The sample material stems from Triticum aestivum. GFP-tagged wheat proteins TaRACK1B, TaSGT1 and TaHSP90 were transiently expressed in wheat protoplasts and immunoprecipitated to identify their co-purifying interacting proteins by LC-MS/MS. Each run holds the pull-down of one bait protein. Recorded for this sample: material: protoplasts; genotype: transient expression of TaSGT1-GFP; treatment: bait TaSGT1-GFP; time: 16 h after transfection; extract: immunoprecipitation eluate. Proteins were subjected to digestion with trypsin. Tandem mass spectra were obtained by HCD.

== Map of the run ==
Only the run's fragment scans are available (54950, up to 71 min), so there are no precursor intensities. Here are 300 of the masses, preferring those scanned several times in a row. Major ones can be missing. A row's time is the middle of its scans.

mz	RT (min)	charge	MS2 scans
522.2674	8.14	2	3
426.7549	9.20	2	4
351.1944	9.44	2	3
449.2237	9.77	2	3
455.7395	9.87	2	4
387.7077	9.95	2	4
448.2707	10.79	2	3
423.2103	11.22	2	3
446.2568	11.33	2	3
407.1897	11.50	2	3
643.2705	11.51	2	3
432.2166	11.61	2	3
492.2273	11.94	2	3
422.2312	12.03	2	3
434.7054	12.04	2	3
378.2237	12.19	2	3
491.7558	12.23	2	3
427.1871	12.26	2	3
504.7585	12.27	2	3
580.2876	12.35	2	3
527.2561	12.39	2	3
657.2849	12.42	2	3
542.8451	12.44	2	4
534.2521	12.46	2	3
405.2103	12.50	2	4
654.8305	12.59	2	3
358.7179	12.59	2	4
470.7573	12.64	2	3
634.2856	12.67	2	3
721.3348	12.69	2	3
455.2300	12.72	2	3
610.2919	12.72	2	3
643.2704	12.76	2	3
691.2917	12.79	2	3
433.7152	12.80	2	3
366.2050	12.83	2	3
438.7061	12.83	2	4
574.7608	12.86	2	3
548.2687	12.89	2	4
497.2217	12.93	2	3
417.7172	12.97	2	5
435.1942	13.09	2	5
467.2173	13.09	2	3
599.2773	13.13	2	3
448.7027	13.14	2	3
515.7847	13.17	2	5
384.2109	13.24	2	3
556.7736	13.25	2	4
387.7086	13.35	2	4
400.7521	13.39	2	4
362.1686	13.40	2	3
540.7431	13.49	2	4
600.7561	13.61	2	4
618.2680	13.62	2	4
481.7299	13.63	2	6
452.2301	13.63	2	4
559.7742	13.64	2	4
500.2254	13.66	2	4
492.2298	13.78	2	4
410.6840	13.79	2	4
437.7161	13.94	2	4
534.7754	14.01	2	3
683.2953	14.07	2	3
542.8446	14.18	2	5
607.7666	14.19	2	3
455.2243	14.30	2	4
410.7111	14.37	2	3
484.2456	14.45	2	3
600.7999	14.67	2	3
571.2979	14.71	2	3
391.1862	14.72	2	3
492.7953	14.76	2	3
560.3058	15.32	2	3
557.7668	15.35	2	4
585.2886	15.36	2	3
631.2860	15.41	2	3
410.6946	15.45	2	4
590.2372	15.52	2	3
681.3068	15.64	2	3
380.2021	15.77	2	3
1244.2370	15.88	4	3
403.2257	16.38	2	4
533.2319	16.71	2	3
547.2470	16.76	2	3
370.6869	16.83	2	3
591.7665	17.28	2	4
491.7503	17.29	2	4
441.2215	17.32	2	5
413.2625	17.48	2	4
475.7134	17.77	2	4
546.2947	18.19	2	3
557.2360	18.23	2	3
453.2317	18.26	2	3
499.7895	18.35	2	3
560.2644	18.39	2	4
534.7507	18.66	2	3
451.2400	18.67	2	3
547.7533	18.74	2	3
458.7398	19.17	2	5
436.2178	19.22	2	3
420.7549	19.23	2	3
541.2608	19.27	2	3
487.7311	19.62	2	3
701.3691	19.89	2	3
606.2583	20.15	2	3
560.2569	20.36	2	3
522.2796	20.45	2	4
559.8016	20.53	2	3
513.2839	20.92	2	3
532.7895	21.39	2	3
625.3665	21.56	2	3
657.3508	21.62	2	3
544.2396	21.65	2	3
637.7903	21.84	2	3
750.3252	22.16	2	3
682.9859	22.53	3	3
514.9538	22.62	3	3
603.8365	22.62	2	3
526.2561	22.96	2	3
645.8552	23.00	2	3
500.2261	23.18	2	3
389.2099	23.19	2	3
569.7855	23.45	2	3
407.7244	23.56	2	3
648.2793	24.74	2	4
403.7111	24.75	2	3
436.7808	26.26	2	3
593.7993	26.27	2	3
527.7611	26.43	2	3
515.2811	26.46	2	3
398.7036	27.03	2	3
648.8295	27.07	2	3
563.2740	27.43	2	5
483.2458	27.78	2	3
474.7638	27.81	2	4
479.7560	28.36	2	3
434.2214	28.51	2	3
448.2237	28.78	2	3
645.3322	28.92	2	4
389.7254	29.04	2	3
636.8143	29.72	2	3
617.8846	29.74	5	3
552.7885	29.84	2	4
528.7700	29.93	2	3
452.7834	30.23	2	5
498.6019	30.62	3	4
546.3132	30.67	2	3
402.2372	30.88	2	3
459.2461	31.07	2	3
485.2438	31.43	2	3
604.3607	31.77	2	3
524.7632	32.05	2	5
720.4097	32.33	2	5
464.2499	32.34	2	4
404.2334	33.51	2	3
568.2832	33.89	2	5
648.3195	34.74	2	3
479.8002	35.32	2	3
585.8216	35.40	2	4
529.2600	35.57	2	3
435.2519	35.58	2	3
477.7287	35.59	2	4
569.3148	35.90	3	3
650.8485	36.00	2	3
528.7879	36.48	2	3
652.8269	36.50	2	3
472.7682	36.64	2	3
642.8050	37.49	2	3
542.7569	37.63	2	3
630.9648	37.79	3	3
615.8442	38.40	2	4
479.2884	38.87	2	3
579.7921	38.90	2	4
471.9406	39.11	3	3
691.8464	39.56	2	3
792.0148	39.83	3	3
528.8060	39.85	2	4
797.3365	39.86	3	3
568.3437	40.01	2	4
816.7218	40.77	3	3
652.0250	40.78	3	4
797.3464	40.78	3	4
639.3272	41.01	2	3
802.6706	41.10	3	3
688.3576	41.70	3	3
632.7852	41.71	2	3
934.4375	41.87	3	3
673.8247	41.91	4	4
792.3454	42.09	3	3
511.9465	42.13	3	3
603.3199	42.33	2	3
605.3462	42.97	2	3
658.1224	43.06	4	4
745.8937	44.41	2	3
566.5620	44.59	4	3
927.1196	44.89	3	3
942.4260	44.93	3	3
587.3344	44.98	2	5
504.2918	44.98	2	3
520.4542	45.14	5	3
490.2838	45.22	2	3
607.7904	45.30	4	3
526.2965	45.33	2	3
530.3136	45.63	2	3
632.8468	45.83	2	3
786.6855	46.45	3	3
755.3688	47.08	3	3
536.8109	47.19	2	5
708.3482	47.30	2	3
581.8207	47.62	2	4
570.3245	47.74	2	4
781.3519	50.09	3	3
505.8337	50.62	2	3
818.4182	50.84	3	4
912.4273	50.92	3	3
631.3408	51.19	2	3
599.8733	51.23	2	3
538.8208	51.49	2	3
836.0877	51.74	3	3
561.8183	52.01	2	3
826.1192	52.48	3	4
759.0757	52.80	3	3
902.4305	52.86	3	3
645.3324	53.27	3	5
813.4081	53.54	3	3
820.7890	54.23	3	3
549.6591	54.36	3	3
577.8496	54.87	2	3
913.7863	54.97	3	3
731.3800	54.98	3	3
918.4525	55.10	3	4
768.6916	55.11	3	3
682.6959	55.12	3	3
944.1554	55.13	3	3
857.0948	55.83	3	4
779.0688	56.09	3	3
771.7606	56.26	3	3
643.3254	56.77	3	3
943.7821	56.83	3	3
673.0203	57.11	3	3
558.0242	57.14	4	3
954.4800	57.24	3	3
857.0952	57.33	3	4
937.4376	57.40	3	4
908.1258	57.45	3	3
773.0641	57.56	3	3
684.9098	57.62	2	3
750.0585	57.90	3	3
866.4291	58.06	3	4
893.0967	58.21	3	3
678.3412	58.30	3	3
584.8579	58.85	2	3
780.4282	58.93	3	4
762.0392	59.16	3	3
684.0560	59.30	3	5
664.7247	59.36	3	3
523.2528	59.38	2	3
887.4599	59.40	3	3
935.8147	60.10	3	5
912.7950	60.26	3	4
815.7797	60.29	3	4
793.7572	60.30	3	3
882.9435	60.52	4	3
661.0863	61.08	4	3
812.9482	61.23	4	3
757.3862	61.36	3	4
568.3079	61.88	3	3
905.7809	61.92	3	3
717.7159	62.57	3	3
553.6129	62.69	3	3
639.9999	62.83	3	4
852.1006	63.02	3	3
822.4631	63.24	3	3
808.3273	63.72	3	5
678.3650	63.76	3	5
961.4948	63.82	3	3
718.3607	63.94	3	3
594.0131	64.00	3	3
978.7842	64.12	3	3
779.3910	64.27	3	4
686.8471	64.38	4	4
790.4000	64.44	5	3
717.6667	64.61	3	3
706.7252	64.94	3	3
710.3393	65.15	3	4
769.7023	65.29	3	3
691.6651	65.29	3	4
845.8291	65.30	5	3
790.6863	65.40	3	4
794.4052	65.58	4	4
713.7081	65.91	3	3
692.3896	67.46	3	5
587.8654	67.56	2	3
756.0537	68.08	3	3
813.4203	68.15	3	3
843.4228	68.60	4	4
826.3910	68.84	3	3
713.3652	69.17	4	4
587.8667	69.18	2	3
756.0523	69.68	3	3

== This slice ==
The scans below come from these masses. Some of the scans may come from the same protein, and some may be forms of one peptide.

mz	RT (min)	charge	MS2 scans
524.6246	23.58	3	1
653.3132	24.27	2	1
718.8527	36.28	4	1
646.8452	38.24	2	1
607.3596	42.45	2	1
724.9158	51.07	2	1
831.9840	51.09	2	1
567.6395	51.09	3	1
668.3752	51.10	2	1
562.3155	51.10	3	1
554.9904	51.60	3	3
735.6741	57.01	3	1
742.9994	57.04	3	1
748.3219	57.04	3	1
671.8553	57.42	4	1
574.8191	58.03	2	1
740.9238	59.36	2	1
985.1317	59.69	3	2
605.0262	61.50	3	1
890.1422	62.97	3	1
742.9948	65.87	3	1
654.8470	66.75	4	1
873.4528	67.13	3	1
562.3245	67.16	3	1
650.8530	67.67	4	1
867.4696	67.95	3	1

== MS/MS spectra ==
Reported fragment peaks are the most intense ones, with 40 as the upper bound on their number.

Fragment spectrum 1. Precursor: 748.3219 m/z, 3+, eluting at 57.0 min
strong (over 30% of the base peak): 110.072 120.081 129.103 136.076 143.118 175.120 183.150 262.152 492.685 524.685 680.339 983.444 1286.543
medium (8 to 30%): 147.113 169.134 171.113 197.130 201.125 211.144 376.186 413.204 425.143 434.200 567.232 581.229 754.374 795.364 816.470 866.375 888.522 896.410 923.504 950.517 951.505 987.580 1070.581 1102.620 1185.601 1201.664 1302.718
Peptide call: GIM(ox)GYVEEDLVSTDFVGDSR + a potassium ion in place of a proton (+37.956 Da) (site open)
Assignment confidence: 0.40
From: glyceraldehyde-3-phosphate dehydrogenase (phosphorylating) (GAPC1, A0A1B1V4Q3), if the peptide is right
Fragment ions:
- immonium F, 120.081
- immonium Y, 136.076
- a2, 143.118
- b2, 171.113
- y1, 175.120
- y2, 262.152
- y4, 434.200
- y6, 680.339
- y7, 795.364
- y8, 896.410
- y9, 983.444

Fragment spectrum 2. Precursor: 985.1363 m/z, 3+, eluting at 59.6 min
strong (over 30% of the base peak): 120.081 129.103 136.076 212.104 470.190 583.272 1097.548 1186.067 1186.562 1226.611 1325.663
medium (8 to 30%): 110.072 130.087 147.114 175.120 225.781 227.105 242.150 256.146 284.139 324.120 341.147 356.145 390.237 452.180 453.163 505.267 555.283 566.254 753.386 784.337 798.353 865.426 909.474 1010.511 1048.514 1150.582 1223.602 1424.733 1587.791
Peptide call: NPEEIPWGEAGADYVVESTGVFTDKDK
Assignment confidence: 0.90
From: glyceraldehyde-3-phosphate dehydrogenase (phosphorylating) (GAPC1, A0A1B1V4Q3)
Fragment ions:
- immonium F, 120.081
- y1-H2O, 129.103
- y1-NH3, 130.087
- immonium Y, 136.076
- y1, 147.114
- b2, 212.104
- internal PE, 227.105
- internal PW-CO, 256.146
- internal PW, 284.139
- b3-NH3, 324.120
- b3, 341.147
- internal PEE, 356.145
- y3, 390.237
- b4-H2O, 452.180
- b4-NH3, 453.163
- b4, 470.190
- y4, 505.267
- a5, 555.283
- b5-NH3, 566.254
- b5, 583.272
- y6, 753.386
- y8, 909.474
- y9, 1010.511
- y10, 1097.548
- y22++, 1186.067
- y22++ M+1, 1186.562
- y11, 1226.611
- y12, 1325.663
- y13, 1424.733
- y14, 1587.791

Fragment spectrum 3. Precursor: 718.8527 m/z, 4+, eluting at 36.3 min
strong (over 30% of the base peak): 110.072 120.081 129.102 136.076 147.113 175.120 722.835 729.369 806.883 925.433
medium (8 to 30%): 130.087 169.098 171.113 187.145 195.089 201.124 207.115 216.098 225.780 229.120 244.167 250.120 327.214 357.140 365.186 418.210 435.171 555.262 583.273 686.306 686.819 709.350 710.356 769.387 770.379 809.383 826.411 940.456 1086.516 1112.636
Peptide call: RGPDELTGPYKDDPAPTSFVPGAGYHK
Assignment confidence: 0.90
From: 2-hydroxyacyl-CoA lyase (LOC123072164, A0A9R1FQN0)
Fragment ions:
- immonium H, 110.072
- immonium F, 120.081
- y1-H2O, 129.102
- y1-NH3, 130.087
- immonium Y, 136.076
- y1, 147.113
- internal PA, 169.098
- y7++, 365.186
- b5, 555.262
- b13++, 722.835
- y7, 729.369
- b7, 769.387
- b15++, 806.883
- b24+++, 809.383
- b8, 826.411
- b18-H2O++, 940.456
- b10, 1086.516

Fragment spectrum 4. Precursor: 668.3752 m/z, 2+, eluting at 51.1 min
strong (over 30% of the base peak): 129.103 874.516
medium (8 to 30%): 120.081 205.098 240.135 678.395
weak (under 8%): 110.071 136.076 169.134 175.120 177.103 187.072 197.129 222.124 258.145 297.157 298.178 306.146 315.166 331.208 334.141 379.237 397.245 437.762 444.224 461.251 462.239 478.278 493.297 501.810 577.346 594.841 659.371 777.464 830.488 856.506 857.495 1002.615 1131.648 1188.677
Peptide call: FGEKPVTVFGVR
Assignment confidence: 0.99
From: glyceraldehyde-3-phosphate dehydrogenase (phosphorylating) (GAPC1, A0A1B1V4Q3)
Fragment ions:
- immonium F, 120.081
- internal PV-CO, 169.134
- y1, 175.120
- a2, 177.103
- internal GE, 187.072
- internal PV, 197.129
- b2, 205.098
- internal EK-H2O, 240.135
- internal EK, 258.145
- internal GEK-H2O, 297.157
- internal PVT, 298.178
- a3, 306.146
- internal GEK, 315.166
- y3, 331.208
- b3, 334.141
- internal PVTV, 397.245
- y8++, 437.762
- b4-H2O, 444.224
- y4-NH3, 461.251
- b4, 462.239
- y4, 478.278
- y9-NH3++, 493.297
- y9++, 501.810
- y5, 577.346
- y11++, 594.841
- prec-H2O++, 659.371
- y6, 678.395
- y7, 777.464
- y8-H2O, 856.506
- y8-NH3, 857.495
- y8, 874.516
- y9, 1002.615
- y10, 1131.648
- y11, 1188.677

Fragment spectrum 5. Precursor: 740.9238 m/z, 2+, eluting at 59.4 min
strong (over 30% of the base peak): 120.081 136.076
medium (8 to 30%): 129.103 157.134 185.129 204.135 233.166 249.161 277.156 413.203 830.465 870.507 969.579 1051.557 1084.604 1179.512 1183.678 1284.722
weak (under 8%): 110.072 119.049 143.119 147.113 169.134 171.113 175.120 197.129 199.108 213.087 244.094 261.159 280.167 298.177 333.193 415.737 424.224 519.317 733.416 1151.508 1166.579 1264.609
Peptide call: VPTVDVSVVD(-h2o)LTVR
Assignment confidence: 0.15
Runners-up: VPTVDVSVVDLT(-h2o)VR (confidence 0.10); VPTVDVS(-h2o)VVDLTVR (confidence 0.10)
The peaks do not settle the modification site.
From: glyceraldehyde-3-phosphate dehydrogenase (phosphorylating) (GAPC1, A0A1B1V4Q3), if the peptide is right
Fragment ions for the first candidate:
- a2, 169.134
- y1, 175.120
- b2, 197.129
- b3-H2O, 280.167
- b3, 298.177
- y8, 870.507
- y9, 969.579
- y10, 1084.604
- y11, 1183.678
- y12, 1284.722

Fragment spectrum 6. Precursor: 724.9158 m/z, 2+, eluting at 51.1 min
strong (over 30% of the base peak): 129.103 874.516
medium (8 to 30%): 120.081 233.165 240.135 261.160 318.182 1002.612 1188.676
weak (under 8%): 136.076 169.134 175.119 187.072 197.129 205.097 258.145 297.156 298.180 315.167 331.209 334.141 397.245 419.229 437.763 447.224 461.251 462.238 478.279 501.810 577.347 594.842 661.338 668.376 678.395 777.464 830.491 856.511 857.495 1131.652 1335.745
Against scan 4, this peptide measures about 113.08 Da heavier. Recurring here: scan 4's y7, y8, y8++, y9, y9++, y10, y11 and y11++. Moved by the same mass: that scan's b2 to 318.182 (b3 here), b3 to 447.224 (b4 here).
Peptide call: LFGEKPVTVFGVR
Assignment confidence: 0.99
From: glyceraldehyde-3-phosphate dehydrogenase (phosphorylating) (GAPC1, A0A1B1V4Q3)
Fragment ions:
- immonium F, 120.081
- internal PV-CO, 169.134
- y1, 175.119
- internal GE, 187.072
- internal PV, 197.129
- internal FG, 205.097
- a2, 233.165
- internal EK-H2O, 240.135
- internal EK, 258.145
- b2, 261.160
- internal GEK-H2O, 297.156
- internal GEK, 315.167
- b3, 318.182
- y3, 331.209
- internal FGE, 334.141
- internal PVTV, 397.245
- a4, 419.229
- y8++, 437.763
- b4, 447.224
- y4-NH3, 461.251
- internal FGEK, 462.238
- y4, 478.279
- y9++, 501.810
- y5, 577.347
- y11++, 594.842
- y12++, 668.376
- y6, 678.395
- y7, 777.464
- y8-H2O, 856.511
- y8-NH3, 857.495
- y8, 874.516
- y9, 1002.612
- y10, 1131.652
- y11, 1188.676
- y12, 1335.745

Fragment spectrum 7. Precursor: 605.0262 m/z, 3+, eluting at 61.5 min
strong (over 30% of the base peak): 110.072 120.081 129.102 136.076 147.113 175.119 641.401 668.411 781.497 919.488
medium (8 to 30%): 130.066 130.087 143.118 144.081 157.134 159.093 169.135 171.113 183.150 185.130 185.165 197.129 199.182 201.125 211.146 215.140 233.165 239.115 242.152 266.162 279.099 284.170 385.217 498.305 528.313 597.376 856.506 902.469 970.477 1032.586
Peptide call: KQLTGIYDLIAVLTHK
Assignment confidence: 0.99
From: Ubiquitin carboxyl-terminal hydrolase (LOC123078328, A0A3B6GSS2)
Fragment ions:
- immonium H, 110.072
- y1-H2O, 129.102
- y1-NH3, 130.087
- immonium Y, 136.076
- internal GI-CO, 143.118
- y1, 147.113
- internal IA-CO, 157.134
- internal GI, 171.113
- internal IA, 185.130
- internal LT-H2O, 197.129
- internal LT, 215.140
- internal TH, 239.115
- internal QL, 242.152
- y2-H2O, 266.162
- internal YD, 279.099
- y2, 284.170
- y3, 385.217
- y4, 498.305
- b5, 528.313
- y5, 597.376
- b6, 641.401
- y6, 668.411
- y7, 781.497
- b8-NH3, 902.469
- b8, 919.488
- b9, 1032.586

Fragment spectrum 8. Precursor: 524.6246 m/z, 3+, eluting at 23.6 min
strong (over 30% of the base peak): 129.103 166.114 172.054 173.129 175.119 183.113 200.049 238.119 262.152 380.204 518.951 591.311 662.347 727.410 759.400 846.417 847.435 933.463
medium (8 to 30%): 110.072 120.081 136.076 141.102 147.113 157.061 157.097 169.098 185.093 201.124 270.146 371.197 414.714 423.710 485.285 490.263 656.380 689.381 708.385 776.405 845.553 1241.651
Peptide call: RLESLGALTQGDRR
Assignment confidence: 0.90
From: PHD-type domain-containing protein (LOC123054352, A0A2X0S9W8)
Fragment ions:
- y2++, 166.114
- y1, 175.119
- prec-NH3+++, 518.951
- y13++, 708.385
- b7, 727.410
- b12, 1241.651

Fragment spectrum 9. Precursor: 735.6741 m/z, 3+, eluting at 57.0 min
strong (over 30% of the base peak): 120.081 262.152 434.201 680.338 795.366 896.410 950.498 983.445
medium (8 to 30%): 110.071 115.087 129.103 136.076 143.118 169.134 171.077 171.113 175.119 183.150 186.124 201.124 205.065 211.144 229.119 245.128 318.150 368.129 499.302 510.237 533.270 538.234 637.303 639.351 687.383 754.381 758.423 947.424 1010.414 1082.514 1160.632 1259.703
Peptide call: GIM(ox)GYVEEDLVSTDFVGDSR
Assignment confidence: 0.99
From: glyceraldehyde-3-phosphate dehydrogenase (phosphorylating) (GAPC1, A0A1B1V4Q3)
Fragment ions:
- immonium F, 120.081
- immonium Y, 136.076
- a2, 143.118
- b2, 171.113
- y1, 175.119
- internal VE-CO, 201.124
- internal M(ox)G, 205.065
- internal VE, 229.119
- y2-NH3, 245.128
- y2, 262.152
- b3, 318.150
- internal M(ox)GY, 368.129
- y4, 434.201
- a5, 510.237
- y5, 533.270
- b5, 538.234
- b6, 637.303
- y6, 680.338
- y7, 795.366
- y8, 896.410
- y9, 983.445
- b9, 1010.414
- y10, 1082.514

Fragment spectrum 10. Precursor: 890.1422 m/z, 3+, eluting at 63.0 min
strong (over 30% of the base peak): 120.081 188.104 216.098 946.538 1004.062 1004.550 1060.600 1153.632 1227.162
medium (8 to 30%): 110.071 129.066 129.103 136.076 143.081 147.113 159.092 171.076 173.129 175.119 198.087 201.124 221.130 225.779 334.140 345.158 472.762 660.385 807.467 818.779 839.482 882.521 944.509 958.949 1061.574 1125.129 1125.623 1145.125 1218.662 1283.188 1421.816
Peptide call: NTFGELDQSVRPVAPLHFLQMLR
Assignment confidence: 0.99
From: Ubiquitin carboxyl-terminal hydrolase (LOC123078328, A0A3B6GSS2)
Fragment ions:
- immonium H, 110.071
- immonium F, 120.081
- y1, 175.119
- a2, 188.104
- b2-H2O, 198.087
- b2, 216.098
- internal FGE, 334.140
- b3-H2O, 345.158
- y7++, 472.762
- y5, 660.385
- y6, 807.467
- y15++, 882.521
- y7, 944.509
- y16++, 946.538
- y17++, 1004.062
- y18++, 1060.600
- b19++, 1061.574
- y19++, 1125.129
- y19++ M+1, 1125.623
- y20-NH3++, 1145.125
- y20++, 1153.632
- y21-NH3++, 1218.662
- y21++, 1227.162
- y12, 1421.816

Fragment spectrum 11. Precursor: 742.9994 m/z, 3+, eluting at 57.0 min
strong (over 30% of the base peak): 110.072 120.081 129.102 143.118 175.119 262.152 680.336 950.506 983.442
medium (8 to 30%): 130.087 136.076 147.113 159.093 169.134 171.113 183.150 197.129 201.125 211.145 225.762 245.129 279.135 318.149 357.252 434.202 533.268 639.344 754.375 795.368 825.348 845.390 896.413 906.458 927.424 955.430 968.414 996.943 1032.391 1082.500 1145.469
Against scan 9, this peptide measures about 21.98 Da heavier. Recurring here: that scan's y2, y4, y5, y6, y7, y8, y9 and y10. Shifted by that mass: that scan's b9 to 1032.391.
Peptide call: GIM(ox)GYVEEDLVSTDFVGDSR and a sodium ion in place of a proton (+21.982 Da), position not fixed by the fragments
Assignment confidence: 0.90
From: glyceraldehyde-3-phosphate dehydrogenase (phosphorylating) (GAPC1, A0A1B1V4Q3)
Fragment ions:
- immonium F, 120.081
- immonium Y, 136.076
- a2, 143.118
- b2, 171.113
- y1, 175.119
- y2, 262.152
- b3, 318.149
- y4, 434.202
- y5, 533.268
- y6, 680.336
- y7, 795.368
- y15++, 845.390
- y8, 896.413
- y17++, 955.430
- y9, 983.442
- b9, 1032.391
- y10, 1082.500
- b10, 1145.469

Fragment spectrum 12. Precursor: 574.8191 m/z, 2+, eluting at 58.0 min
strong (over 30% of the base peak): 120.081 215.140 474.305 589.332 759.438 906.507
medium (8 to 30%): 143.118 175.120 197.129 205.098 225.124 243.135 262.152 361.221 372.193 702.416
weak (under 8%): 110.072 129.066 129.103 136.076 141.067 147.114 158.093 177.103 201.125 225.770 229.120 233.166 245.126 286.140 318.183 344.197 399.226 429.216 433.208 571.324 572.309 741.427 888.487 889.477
Peptide call: ELFGIDLVSR
Assignment confidence: 0.99
From: Ubiquitin carboxyl-terminal hydrolase (LOC123078328, A0A3B6GSS2)
Fragment ions:
- immonium F, 120.081
- y1-NH3, 158.093
- y1, 175.120
- internal FG-CO, 177.103
- internal ID-CO, 201.125
- internal FG, 205.098
- a2, 215.140
- b2-H2O, 225.124
- internal ID, 229.120
- b2, 243.135
- y2-NH3, 245.126
- y2, 262.152
- internal GID, 286.140
- internal LFG, 318.183
- y3-NH3, 344.197
- y3, 361.221
- b3-H2O, 372.193
- internal GIDL, 399.226
- b4-H2O, 429.216
- internal FGID, 433.208
- y4, 474.305
- y5-H2O, 571.324
- y5-NH3, 572.309
- y5, 589.332
- y6, 702.416
- y7-H2O, 741.427
- y7, 759.438
- y8-NH3, 889.477
- y8, 906.507

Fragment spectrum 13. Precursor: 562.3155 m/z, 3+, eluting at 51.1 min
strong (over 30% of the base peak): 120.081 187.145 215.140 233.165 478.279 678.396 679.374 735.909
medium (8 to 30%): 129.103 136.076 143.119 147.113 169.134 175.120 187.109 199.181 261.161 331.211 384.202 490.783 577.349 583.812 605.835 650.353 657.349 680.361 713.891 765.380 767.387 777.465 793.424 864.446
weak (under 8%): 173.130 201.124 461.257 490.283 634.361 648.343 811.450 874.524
Relative to scan 6, this peptide measures about 236.11 Da heavier. Shared peaks include that scan's y1, y3, y4, y5, y6, y7 and y8.
Peptide call: TLLFGEKPVTVFGVR with a sodium ion in place of a proton (+21.982 Da) (unlocalised)
Assignment confidence: 0.90
From: glyceraldehyde-3-phosphate dehydrogenase (phosphorylating) (GAPC1, A0A1B1V4Q3)
Fragment ions:
- immonium F, 120.081
- internal VT-CO, 173.130
- y1, 175.120
- a2, 187.145
- internal VT, 201.124
- b2, 215.140
- internal LF-CO, 233.165
- internal LF, 261.161
- y3, 331.211
- y4-NH3, 461.257
- y4, 478.279
- y5, 577.349
- y11++, 605.835
- y6, 678.396
- y12++, 679.374
- y13++, 735.909
- y7, 777.465
- b7-H2O, 793.424
- y8, 874.524

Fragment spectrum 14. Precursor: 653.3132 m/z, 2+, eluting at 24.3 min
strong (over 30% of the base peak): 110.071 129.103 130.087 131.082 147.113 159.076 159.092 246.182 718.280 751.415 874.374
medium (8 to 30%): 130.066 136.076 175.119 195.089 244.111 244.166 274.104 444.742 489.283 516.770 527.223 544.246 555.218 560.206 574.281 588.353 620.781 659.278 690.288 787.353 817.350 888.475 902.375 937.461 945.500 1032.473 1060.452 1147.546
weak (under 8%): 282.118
Peptide call: SADSGHYVGWVK
Assignment confidence: 0.99
From: Ubiquitin carboxyl-terminal hydrolase (LOC123078328, A0A3B6GSS2)
Fragment ions:
- immonium H, 110.071
- y1-H2O, 129.103
- y1-NH3, 130.087
- a2, 131.082
- immonium Y, 136.076
- y1, 147.113
- b2, 159.076
- immonium W, 159.092
- internal GH, 195.089
- y2, 246.182
- b3, 274.104
- internal SGH, 282.118
- y7++, 444.742
- y4, 489.283
- y9++, 516.770
- a6, 527.223
- b6, 555.218
- y10++, 574.281
- y5, 588.353
- a7, 690.288
- b7, 718.280
- y6, 751.415
- b8, 817.350
- b9, 874.374
- y7, 888.475
- y8, 945.500
- b10, 1060.452
- y10, 1147.546

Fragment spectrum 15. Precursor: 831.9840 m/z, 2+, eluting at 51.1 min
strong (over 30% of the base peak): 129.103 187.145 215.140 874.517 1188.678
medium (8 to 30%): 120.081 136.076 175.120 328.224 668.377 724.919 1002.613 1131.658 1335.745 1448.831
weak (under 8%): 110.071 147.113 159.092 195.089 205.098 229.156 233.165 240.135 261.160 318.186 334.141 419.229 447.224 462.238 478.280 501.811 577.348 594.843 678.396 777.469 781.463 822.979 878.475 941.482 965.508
Against scan 13, the neutral mass is about 21.97 Da lighter. The peaks in common include scan 13's b2, y1, y4, y5, y6, y7 and y8. Shifted by that mass, divided by the ion's charge: that scan's y11++ to 594.843, y12++ to 668.377, y13++ to 724.919.
Peptide call: TLLFGEKPVTVFGVR
Assignment confidence: 0.99
From: glyceraldehyde-3-phosphate dehydrogenase (phosphorylating) (GAPC1, A0A1B1V4Q3)
Fragment ions:
- immonium F, 120.081
- y1, 175.120
- a2, 187.145
- internal FG, 205.098
- b2, 215.140
- internal LF-CO, 233.165
- internal LF, 261.160
- b3, 328.224
- internal FGE, 334.141
- internal LFGE, 447.224
- internal FGEK, 462.238
- y4, 478.280
- y9++, 501.811
- y5, 577.348
- y11++, 594.843
- y12++, 668.377
- y6, 678.396
- y13++, 724.919
- y7, 777.469
- y14++, 781.463
- prec-H2O++, 822.979
- y8, 874.517
- y9, 1002.613
- y10, 1131.658
- y11, 1188.678
- y12, 1335.745
- y13, 1448.831

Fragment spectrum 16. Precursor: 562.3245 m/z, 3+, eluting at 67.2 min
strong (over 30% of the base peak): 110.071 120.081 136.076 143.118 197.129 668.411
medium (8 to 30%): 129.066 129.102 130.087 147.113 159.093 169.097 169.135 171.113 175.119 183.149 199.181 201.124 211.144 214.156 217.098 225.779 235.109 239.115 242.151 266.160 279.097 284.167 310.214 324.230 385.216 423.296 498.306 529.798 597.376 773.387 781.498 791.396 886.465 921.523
Against scan 7, the neutral mass is about 128.11 Da lighter. Recurring here: that scan's y1, y4, y5, y6 and y7. Moved by the same mass: that scan's b8 to 791.396 (b7 here).
Peptide call: QLTGIYDLIAVLTHK
Assignment confidence: 0.99
From: Ubiquitin carboxyl-terminal hydrolase (LOC123078328, A0A3B6GSS2)
Fragment ions:
- immonium H, 110.071
- y1-H2O, 129.102
- y1-NH3, 130.087
- immonium Y, 136.076
- y1, 147.113
- a2, 214.156
- b2, 242.151
- y2-H2O, 266.160
- y4, 498.306
- y5, 597.376
- y6, 668.411
- b7-H2O, 773.387
- y7, 781.498
- b7, 791.396
- b8-H2O, 886.465

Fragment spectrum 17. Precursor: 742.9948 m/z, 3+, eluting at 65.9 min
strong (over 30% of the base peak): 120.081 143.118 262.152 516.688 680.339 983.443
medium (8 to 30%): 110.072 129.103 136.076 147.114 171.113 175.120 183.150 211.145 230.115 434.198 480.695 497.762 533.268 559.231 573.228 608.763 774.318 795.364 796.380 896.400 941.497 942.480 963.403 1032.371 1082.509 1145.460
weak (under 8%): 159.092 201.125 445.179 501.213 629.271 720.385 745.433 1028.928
Relative to scan 9, the neutral mass is about 21.96 Da heavier. The peaks in common include scan 9's y2, y4, y5, y6, y7, y8, y9 and y10. Shifted by that mass: scan 9's b9 to 1032.371.
Peptide call: GIMGYVEEDLVSTDFVGDSR and a potassium ion in place of a proton (+37.956 Da), position not fixed by the fragments
Assignment confidence: 0.90
From: glyceraldehyde-3-phosphate dehydrogenase (phosphorylating) (GAPC1, A0A1B1V4Q3)
Fragment ions:
- immonium F, 120.081
- immonium Y, 136.076
- a2, 143.118
- b2, 171.113
- y1, 175.120
- y2, 262.152
- y4, 434.198
- y5, 533.268
- y6, 680.339
- y7, 795.364
- y8, 896.400
- y17++, 963.403
- y9, 983.443
- y18++, 1028.928
- b9, 1032.371
- y10, 1082.509
- b10, 1145.460

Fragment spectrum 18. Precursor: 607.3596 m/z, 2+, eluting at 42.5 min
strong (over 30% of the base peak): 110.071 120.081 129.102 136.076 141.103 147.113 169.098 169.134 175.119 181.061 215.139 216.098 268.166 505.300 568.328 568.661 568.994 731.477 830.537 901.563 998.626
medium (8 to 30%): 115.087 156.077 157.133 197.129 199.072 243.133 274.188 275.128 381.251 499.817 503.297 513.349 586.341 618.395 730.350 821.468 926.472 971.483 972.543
Peptide call: SQPAVLLTGLSK
Assignment confidence: 0.99
From: Cupin type-1 domain-containing protein (LOC123113028, A0A3B6LS14)
Fragment ions:
- y1-H2O, 129.102
- y1, 147.113
- b2-NH3, 199.072
- b2, 216.098
- internal PAV, 268.166
- internal PAVL, 381.251
- y10++, 499.817
- y5, 505.300
- y8, 830.537
- y10, 998.626

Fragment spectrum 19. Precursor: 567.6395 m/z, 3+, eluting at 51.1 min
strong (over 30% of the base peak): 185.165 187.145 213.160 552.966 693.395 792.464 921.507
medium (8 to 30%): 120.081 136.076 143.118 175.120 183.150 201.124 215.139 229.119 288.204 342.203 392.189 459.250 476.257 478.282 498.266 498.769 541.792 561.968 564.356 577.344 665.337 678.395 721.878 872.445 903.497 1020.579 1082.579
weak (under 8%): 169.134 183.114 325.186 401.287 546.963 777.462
Peptide call: TLLFGEKPVTVFGVR with a calcium ion in place of two protons (+37.947 Da); the site is not settled
Assignment confidence: 0.40
From: glyceraldehyde-3-phosphate dehydrogenase (phosphorylating) (GAPC1, A0A1B1V4Q3), if the peptide is right
Fragment ions:
- immonium F, 120.081
- y1, 175.120
- a2, 187.145
- b2, 215.139
- y4, 478.282
- prec-NH3+++, 561.968
- y5, 577.344
- y6, 678.395
- y7, 777.462

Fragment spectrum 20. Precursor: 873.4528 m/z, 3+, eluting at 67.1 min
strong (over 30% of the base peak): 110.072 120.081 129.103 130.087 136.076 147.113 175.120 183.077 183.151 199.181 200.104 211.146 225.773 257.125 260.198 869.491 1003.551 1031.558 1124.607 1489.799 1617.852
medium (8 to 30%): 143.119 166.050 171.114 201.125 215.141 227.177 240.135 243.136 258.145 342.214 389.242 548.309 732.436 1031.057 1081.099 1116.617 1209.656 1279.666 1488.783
Peptide call: IINDN(deam)FGIIEGLM(ox)TTVHAITATQK isolated at M+1
Assignment confidence: 0.30
Runners-up: IIN(deam)DNFGIIEGLM(ox)TTVHAITATQK isolated at M+1 (confidence 0.25)
From: glyceraldehyde-3-phosphate dehydrogenase (phosphorylating) (GAPC1, A0A1B1V4Q3), if the peptide is right
Fragment ions for the first candidate:
- immonium H, 110.072
- immonium F, 120.081
- y1-H2O, 129.103
- y1-NH3, 130.087
- y1, 147.113
- a2, 199.181
- b2, 227.177
- y2-NH3, 258.145
- y5, 548.309
- y7, 732.436
- y8, 869.491

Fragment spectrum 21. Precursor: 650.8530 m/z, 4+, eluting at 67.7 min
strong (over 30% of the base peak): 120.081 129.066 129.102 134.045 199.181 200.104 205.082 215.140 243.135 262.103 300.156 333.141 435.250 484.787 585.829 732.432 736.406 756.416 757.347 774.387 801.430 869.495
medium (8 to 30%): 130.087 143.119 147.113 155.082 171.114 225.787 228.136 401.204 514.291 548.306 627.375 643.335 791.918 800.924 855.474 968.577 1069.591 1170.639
Peptide call: IINDNFGIIEGLMTTVHAITATQK
Assignment confidence: 0.90
From: glyceraldehyde-3-phosphate dehydrogenase (phosphorylating) (GAPC1, A0A1B1V4Q3)
Fragment ions:
- immonium F, 120.081
- y1-H2O, 129.102
- y1-NH3, 130.087
- internal GI-CO, 143.119
- y1, 147.113
- internal GI, 171.114
- a2, 199.181
- internal IT, 215.140
- internal IN, 228.136
- internal IE, 243.135
- internal IEG, 300.156
- y8++, 435.250
- y9++, 484.787
- y5, 548.306
- y11++, 585.829
- y7, 732.432
- y14++, 736.406
- b7-NH3, 757.347
- b7, 774.387
- y15-H2O++, 791.918
- y15++, 800.924
- y15++ M+1, 801.430
- y8, 869.495
- y9, 968.577
- y10, 1069.591
- y11, 1170.639

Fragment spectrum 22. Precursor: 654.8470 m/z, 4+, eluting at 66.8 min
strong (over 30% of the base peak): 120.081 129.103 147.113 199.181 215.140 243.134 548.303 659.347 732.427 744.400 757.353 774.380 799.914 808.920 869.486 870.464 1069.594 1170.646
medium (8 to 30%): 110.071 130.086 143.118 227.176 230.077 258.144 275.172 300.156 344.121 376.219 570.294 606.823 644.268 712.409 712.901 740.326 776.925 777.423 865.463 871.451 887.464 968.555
Compared with scan 21, this peptide measures about 15.98 Da heavier. Recurring here: scan 21's b7, y1, y5, y7, y8, y9, y10 and y11. Shifted by that mass, divided by the ion's charge: that scan's y14++ to 744.400, y15++ to 808.920.
Peptide call: IINDNFGIIEGLM(ox)TTVHAITATQK
Assignment confidence: 0.99
From: glyceraldehyde-3-phosphate dehydrogenase (phosphorylating) (GAPC1, A0A1B1V4Q3)
Fragment ions:
- immonium H, 110.071
- immonium F, 120.081
- y1-H2O, 129.103
- y1-NH3, 130.086
- y1, 147.113
- a2, 199.181
- internal IT, 215.140
- b2, 227.176
- internal ND, 230.077
- internal IE, 243.134
- y2-NH3, 258.144
- y2, 275.172
- internal IEG, 300.156
- internal NDN, 344.121
- y3, 376.219
- y5, 548.303
- b5, 570.294
- y12++, 659.347
- y7, 732.427
- y14++, 744.400
- b7-NH3, 757.353
- b7, 774.380
- y15-CH4SO++, 776.925
- y15-CH4SO++ M+1, 777.423
- y15-H2O++, 799.914
- y15++, 808.920
- y16++, 865.463
- y8, 869.486
- b8, 887.464
- y9, 968.555
- y10, 1069.594
- y11, 1170.646

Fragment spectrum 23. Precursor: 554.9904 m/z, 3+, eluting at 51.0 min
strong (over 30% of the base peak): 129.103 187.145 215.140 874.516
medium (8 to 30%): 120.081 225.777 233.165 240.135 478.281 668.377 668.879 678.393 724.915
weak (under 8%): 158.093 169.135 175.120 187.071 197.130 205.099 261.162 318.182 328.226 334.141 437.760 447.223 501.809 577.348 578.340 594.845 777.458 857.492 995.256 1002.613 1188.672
The same neutral mass as scan 15, at another charge and at about the same time. Shared peaks include that scan's y7, y8, y9, y9++, y11, y11++, y12++ and y13++.
Peptide call: TLLFGEKPVTVFGVR
Assignment confidence: 0.99
From: glyceraldehyde-3-phosphate dehydrogenase (phosphorylating) (GAPC1, A0A1B1V4Q3)
Fragment ions:
- immonium F, 120.081
- y1-NH3, 158.093
- y1, 175.120
- internal GE, 187.071
- a2, 187.145
- b2-H2O, 197.130
- internal FG, 205.099
- b2, 215.140
- internal LF-CO, 233.165
- internal LF, 261.162
- internal LFG, 318.182
- b3, 328.226
- internal FGE, 334.141
- y8++, 437.760
- internal LFGE, 447.223
- y4, 478.281
- y9++, 501.809
- y5, 577.348
- y11++, 594.845
- y12++, 668.377
- y12++ M+1, 668.879
- y6, 678.393
- y13++, 724.915
- y7, 777.458
- y8-NH3, 857.492
- y8, 874.516
- y9, 1002.613
- y11, 1188.672

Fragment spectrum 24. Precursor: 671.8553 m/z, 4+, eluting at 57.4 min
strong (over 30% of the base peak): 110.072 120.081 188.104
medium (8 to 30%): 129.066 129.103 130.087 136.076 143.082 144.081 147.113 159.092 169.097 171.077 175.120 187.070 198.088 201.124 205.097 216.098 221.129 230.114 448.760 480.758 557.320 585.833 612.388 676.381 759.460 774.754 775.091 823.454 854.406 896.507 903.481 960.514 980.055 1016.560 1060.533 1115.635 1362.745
Relative to scan 10, the neutral mass is about 15.99 Da heavier. Recurring here: scan 10's b2 and y1. Shifted by that mass, divided by the ion's charge: that scan's y5 to 676.381, y6 to 823.454, y7 to 960.514, y7++ to 480.758.
Peptide call: NTFGELDQSVRPVAPLHFLQM(ox)LR
Assignment confidence: 0.90
From: Ubiquitin carboxyl-terminal hydrolase (LOC123078328, A0A3B6GSS2)
Fragment ions:
- immonium H, 110.072
- immonium F, 120.081
- internal AP, 169.097
- y1, 175.120
- internal GE, 187.070
- a2, 188.104
- b2-H2O, 198.088
- internal FG, 205.097
- b2, 216.098
- y7-CH4SO++, 448.760
- y7++, 480.758
- y9++, 585.833
- y5-CH4SO, 612.388
- y5, 676.381
- y20+++, 774.754
- y20+++ M+1, 775.091
- y6, 823.454
- y7, 960.514

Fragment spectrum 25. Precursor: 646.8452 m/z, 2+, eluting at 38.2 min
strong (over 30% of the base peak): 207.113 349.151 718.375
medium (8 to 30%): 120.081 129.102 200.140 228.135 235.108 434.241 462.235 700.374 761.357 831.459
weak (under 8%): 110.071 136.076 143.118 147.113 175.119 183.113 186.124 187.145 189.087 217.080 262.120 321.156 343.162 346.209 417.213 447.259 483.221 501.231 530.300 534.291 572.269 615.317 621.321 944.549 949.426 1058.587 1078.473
Peptide call: SFNIIPSSTGAAK
Assignment confidence: 0.99
From: glyceraldehyde-3-phosphate dehydrogenase (phosphorylating) (GAPC1, A0A1B1V4Q3)
Fragment ions:
- immonium F, 120.081
- y1-H2O, 129.102
- y1, 147.113
- internal ST, 189.087
- y2-H2O, 200.140
- a2, 207.113
- internal NI, 228.135
- b2, 235.108
- internal FN, 262.120
- a3, 321.156
- y4, 346.209
- b3, 349.151
- a4, 434.241
- y5, 447.259
- b4, 462.235
- internal PSSTGA, 501.231
- y6, 534.291
- y7, 621.321
- y8, 718.375
- y9, 831.459
- y10, 944.549
- y11, 1058.587

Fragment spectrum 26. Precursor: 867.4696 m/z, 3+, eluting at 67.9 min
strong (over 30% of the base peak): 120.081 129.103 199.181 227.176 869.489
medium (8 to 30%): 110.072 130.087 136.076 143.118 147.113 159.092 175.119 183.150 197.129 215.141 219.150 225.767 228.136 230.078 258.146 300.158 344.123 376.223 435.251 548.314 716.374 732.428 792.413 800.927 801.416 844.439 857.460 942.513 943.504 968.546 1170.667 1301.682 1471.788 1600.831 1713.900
The same neutral mass as scan 21, in a different charge state and at about the same time. Shared peaks include that scan's y1, y5, y7, y8, y8++ and y15++.
Peptide call: IINDNFGIIEGLMTTVHAITATQK
Assignment confidence: 0.90
From: glyceraldehyde-3-phosphate dehydrogenase (phosphorylating) (GAPC1, A0A1B1V4Q3)
Fragment ions:
- immonium H, 110.072
- immonium F, 120.081
- y1-H2O, 129.103
- y1-NH3, 130.087
- y1, 147.113
- internal IT-H2O, 197.129
- a2, 199.181
- internal IT, 215.141
- b2, 227.176
- internal IN, 228.136
- internal ND, 230.078
- y2-NH3, 258.146
- internal IEG, 300.158
- internal NDN, 344.123
- y3, 376.223
- y8++, 435.251
- y5, 548.314
- y7, 732.428
- y15-NH3++, 792.413
- y15++, 800.927
- y16++, 857.460
- y8, 869.489
- y18++, 942.513
- y9, 968.546
- y11, 1170.667
- y12, 1301.682
- y14, 1471.788
- y15, 1600.831
- y16, 1713.900

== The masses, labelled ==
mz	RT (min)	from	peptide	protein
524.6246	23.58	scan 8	RLESLGALTQGDRR	PHD-type domain-containing protein (A0A2X0S9W8)
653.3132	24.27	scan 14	SADSGHYVGWVK	Ubiquitin carboxyl-terminal hydrolase (A0A3B6GSS2)
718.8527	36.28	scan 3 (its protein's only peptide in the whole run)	RGPDELTGPYKDDPAPTSFVPGAGYHK	2-hydroxyacyl-CoA lyase (A0A9R1FQN0) (rests on one peptide)
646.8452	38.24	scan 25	SFNIIPSSTGAAK	GAPC1
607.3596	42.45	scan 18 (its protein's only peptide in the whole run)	SQPAVLLTGLSK	Cupin type-1 domain-containing protein (A0A3B6LS14) (rests on one peptide)
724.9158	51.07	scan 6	LFGEKPVTVFGVR	GAPC1
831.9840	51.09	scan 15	TLLFGEKPVTVFGVR	GAPC1
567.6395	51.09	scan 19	TLLFGEKPVTVFGVR with a calcium ion in place of two protons (+37.947 Da); the site is not settled (only a guess)	GAPC1, if the peptide is right
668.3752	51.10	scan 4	FGEKPVTVFGVR	GAPC1
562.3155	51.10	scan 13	TLLFGEKPVTVFGVR with a sodium ion in place of a proton (+21.982 Da); the site is not settled	GAPC1
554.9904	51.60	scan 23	TLLFGEKPVTVFGVR	GAPC1
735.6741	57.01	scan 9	GIM(ox)GYVEEDLVSTDFVGDSR	GAPC1
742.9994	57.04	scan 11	GIM(ox)GYVEEDLVSTDFVGDSR plus a sodium ion in place of a proton (+21.982 Da), site not determined	GAPC1
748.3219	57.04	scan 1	GIM(ox)GYVEEDLVSTDFVGDSR with a potassium ion in place of a proton (+37.956 Da) (unlocalised) (only a guess)	GAPC1, if the peptide is right
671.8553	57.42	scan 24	NTFGELDQSVRPVAPLHFLQM(ox)LR	Ubiquitin carboxyl-terminal hydrolase (A0A3B6GSS2)
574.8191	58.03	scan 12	ELFGIDLVSR	Ubiquitin carboxyl-terminal hydrolase (A0A3B6GSS2)
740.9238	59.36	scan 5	VPTVDVSVVD(-h2o)LTVR (only a guess)	GAPC1, if the peptide is right
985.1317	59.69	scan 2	NPEEIPWGEAGADYVVESTGVFTDKDK	GAPC1
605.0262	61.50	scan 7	KQLTGIYDLIAVLTHK	Ubiquitin carboxyl-terminal hydrolase (A0A3B6GSS2)
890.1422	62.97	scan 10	NTFGELDQSVRPVAPLHFLQMLR	Ubiquitin carboxyl-terminal hydrolase (A0A3B6GSS2)
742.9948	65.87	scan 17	GIMGYVEEDLVSTDFVGDSR, carrying a potassium ion in place of a proton (+37.956 Da) at an undetermined site	GAPC1
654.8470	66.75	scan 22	IINDNFGIIEGLM(ox)TTVHAITATQK	GAPC1
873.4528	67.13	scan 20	IINDN(deam)FGIIEGLM(ox)TTVHAITATQK isolated at M+1 (only a guess)	GAPC1, if the peptide is right
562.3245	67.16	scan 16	QLTGIYDLIAVLTHK	Ubiquitin carboxyl-terminal hydrolase (A0A3B6GSS2)
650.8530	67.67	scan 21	IINDNFGIIEGLMTTVHAITATQK	GAPC1
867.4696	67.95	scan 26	IINDNFGIIEGLMTTVHAITATQK	GAPC1

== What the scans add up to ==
- Scans 2, 4, 6, 9, 11, 13, 15, 17, 21, 22, 23, 25 and 26: 7 peptides of glyceraldehyde-3-phosphate dehydrogenase (phosphorylating) (GAPC1, A0A1B1V4Q3). These scans cover residues 68-109, 165-188, 205-217 and 274-293 of its 337 residues. Scans 1, 5, 19 and 20 may belong here too.
- Scans 7, 10, 12, 14, 16 and 24: 5 peptides of Ubiquitin carboxyl-terminal hydrolase (LOC123078328, A0A3B6GSS2). These scans cover residues 157-179, 227-236, 401-416 and 419-430 of its 474 residues.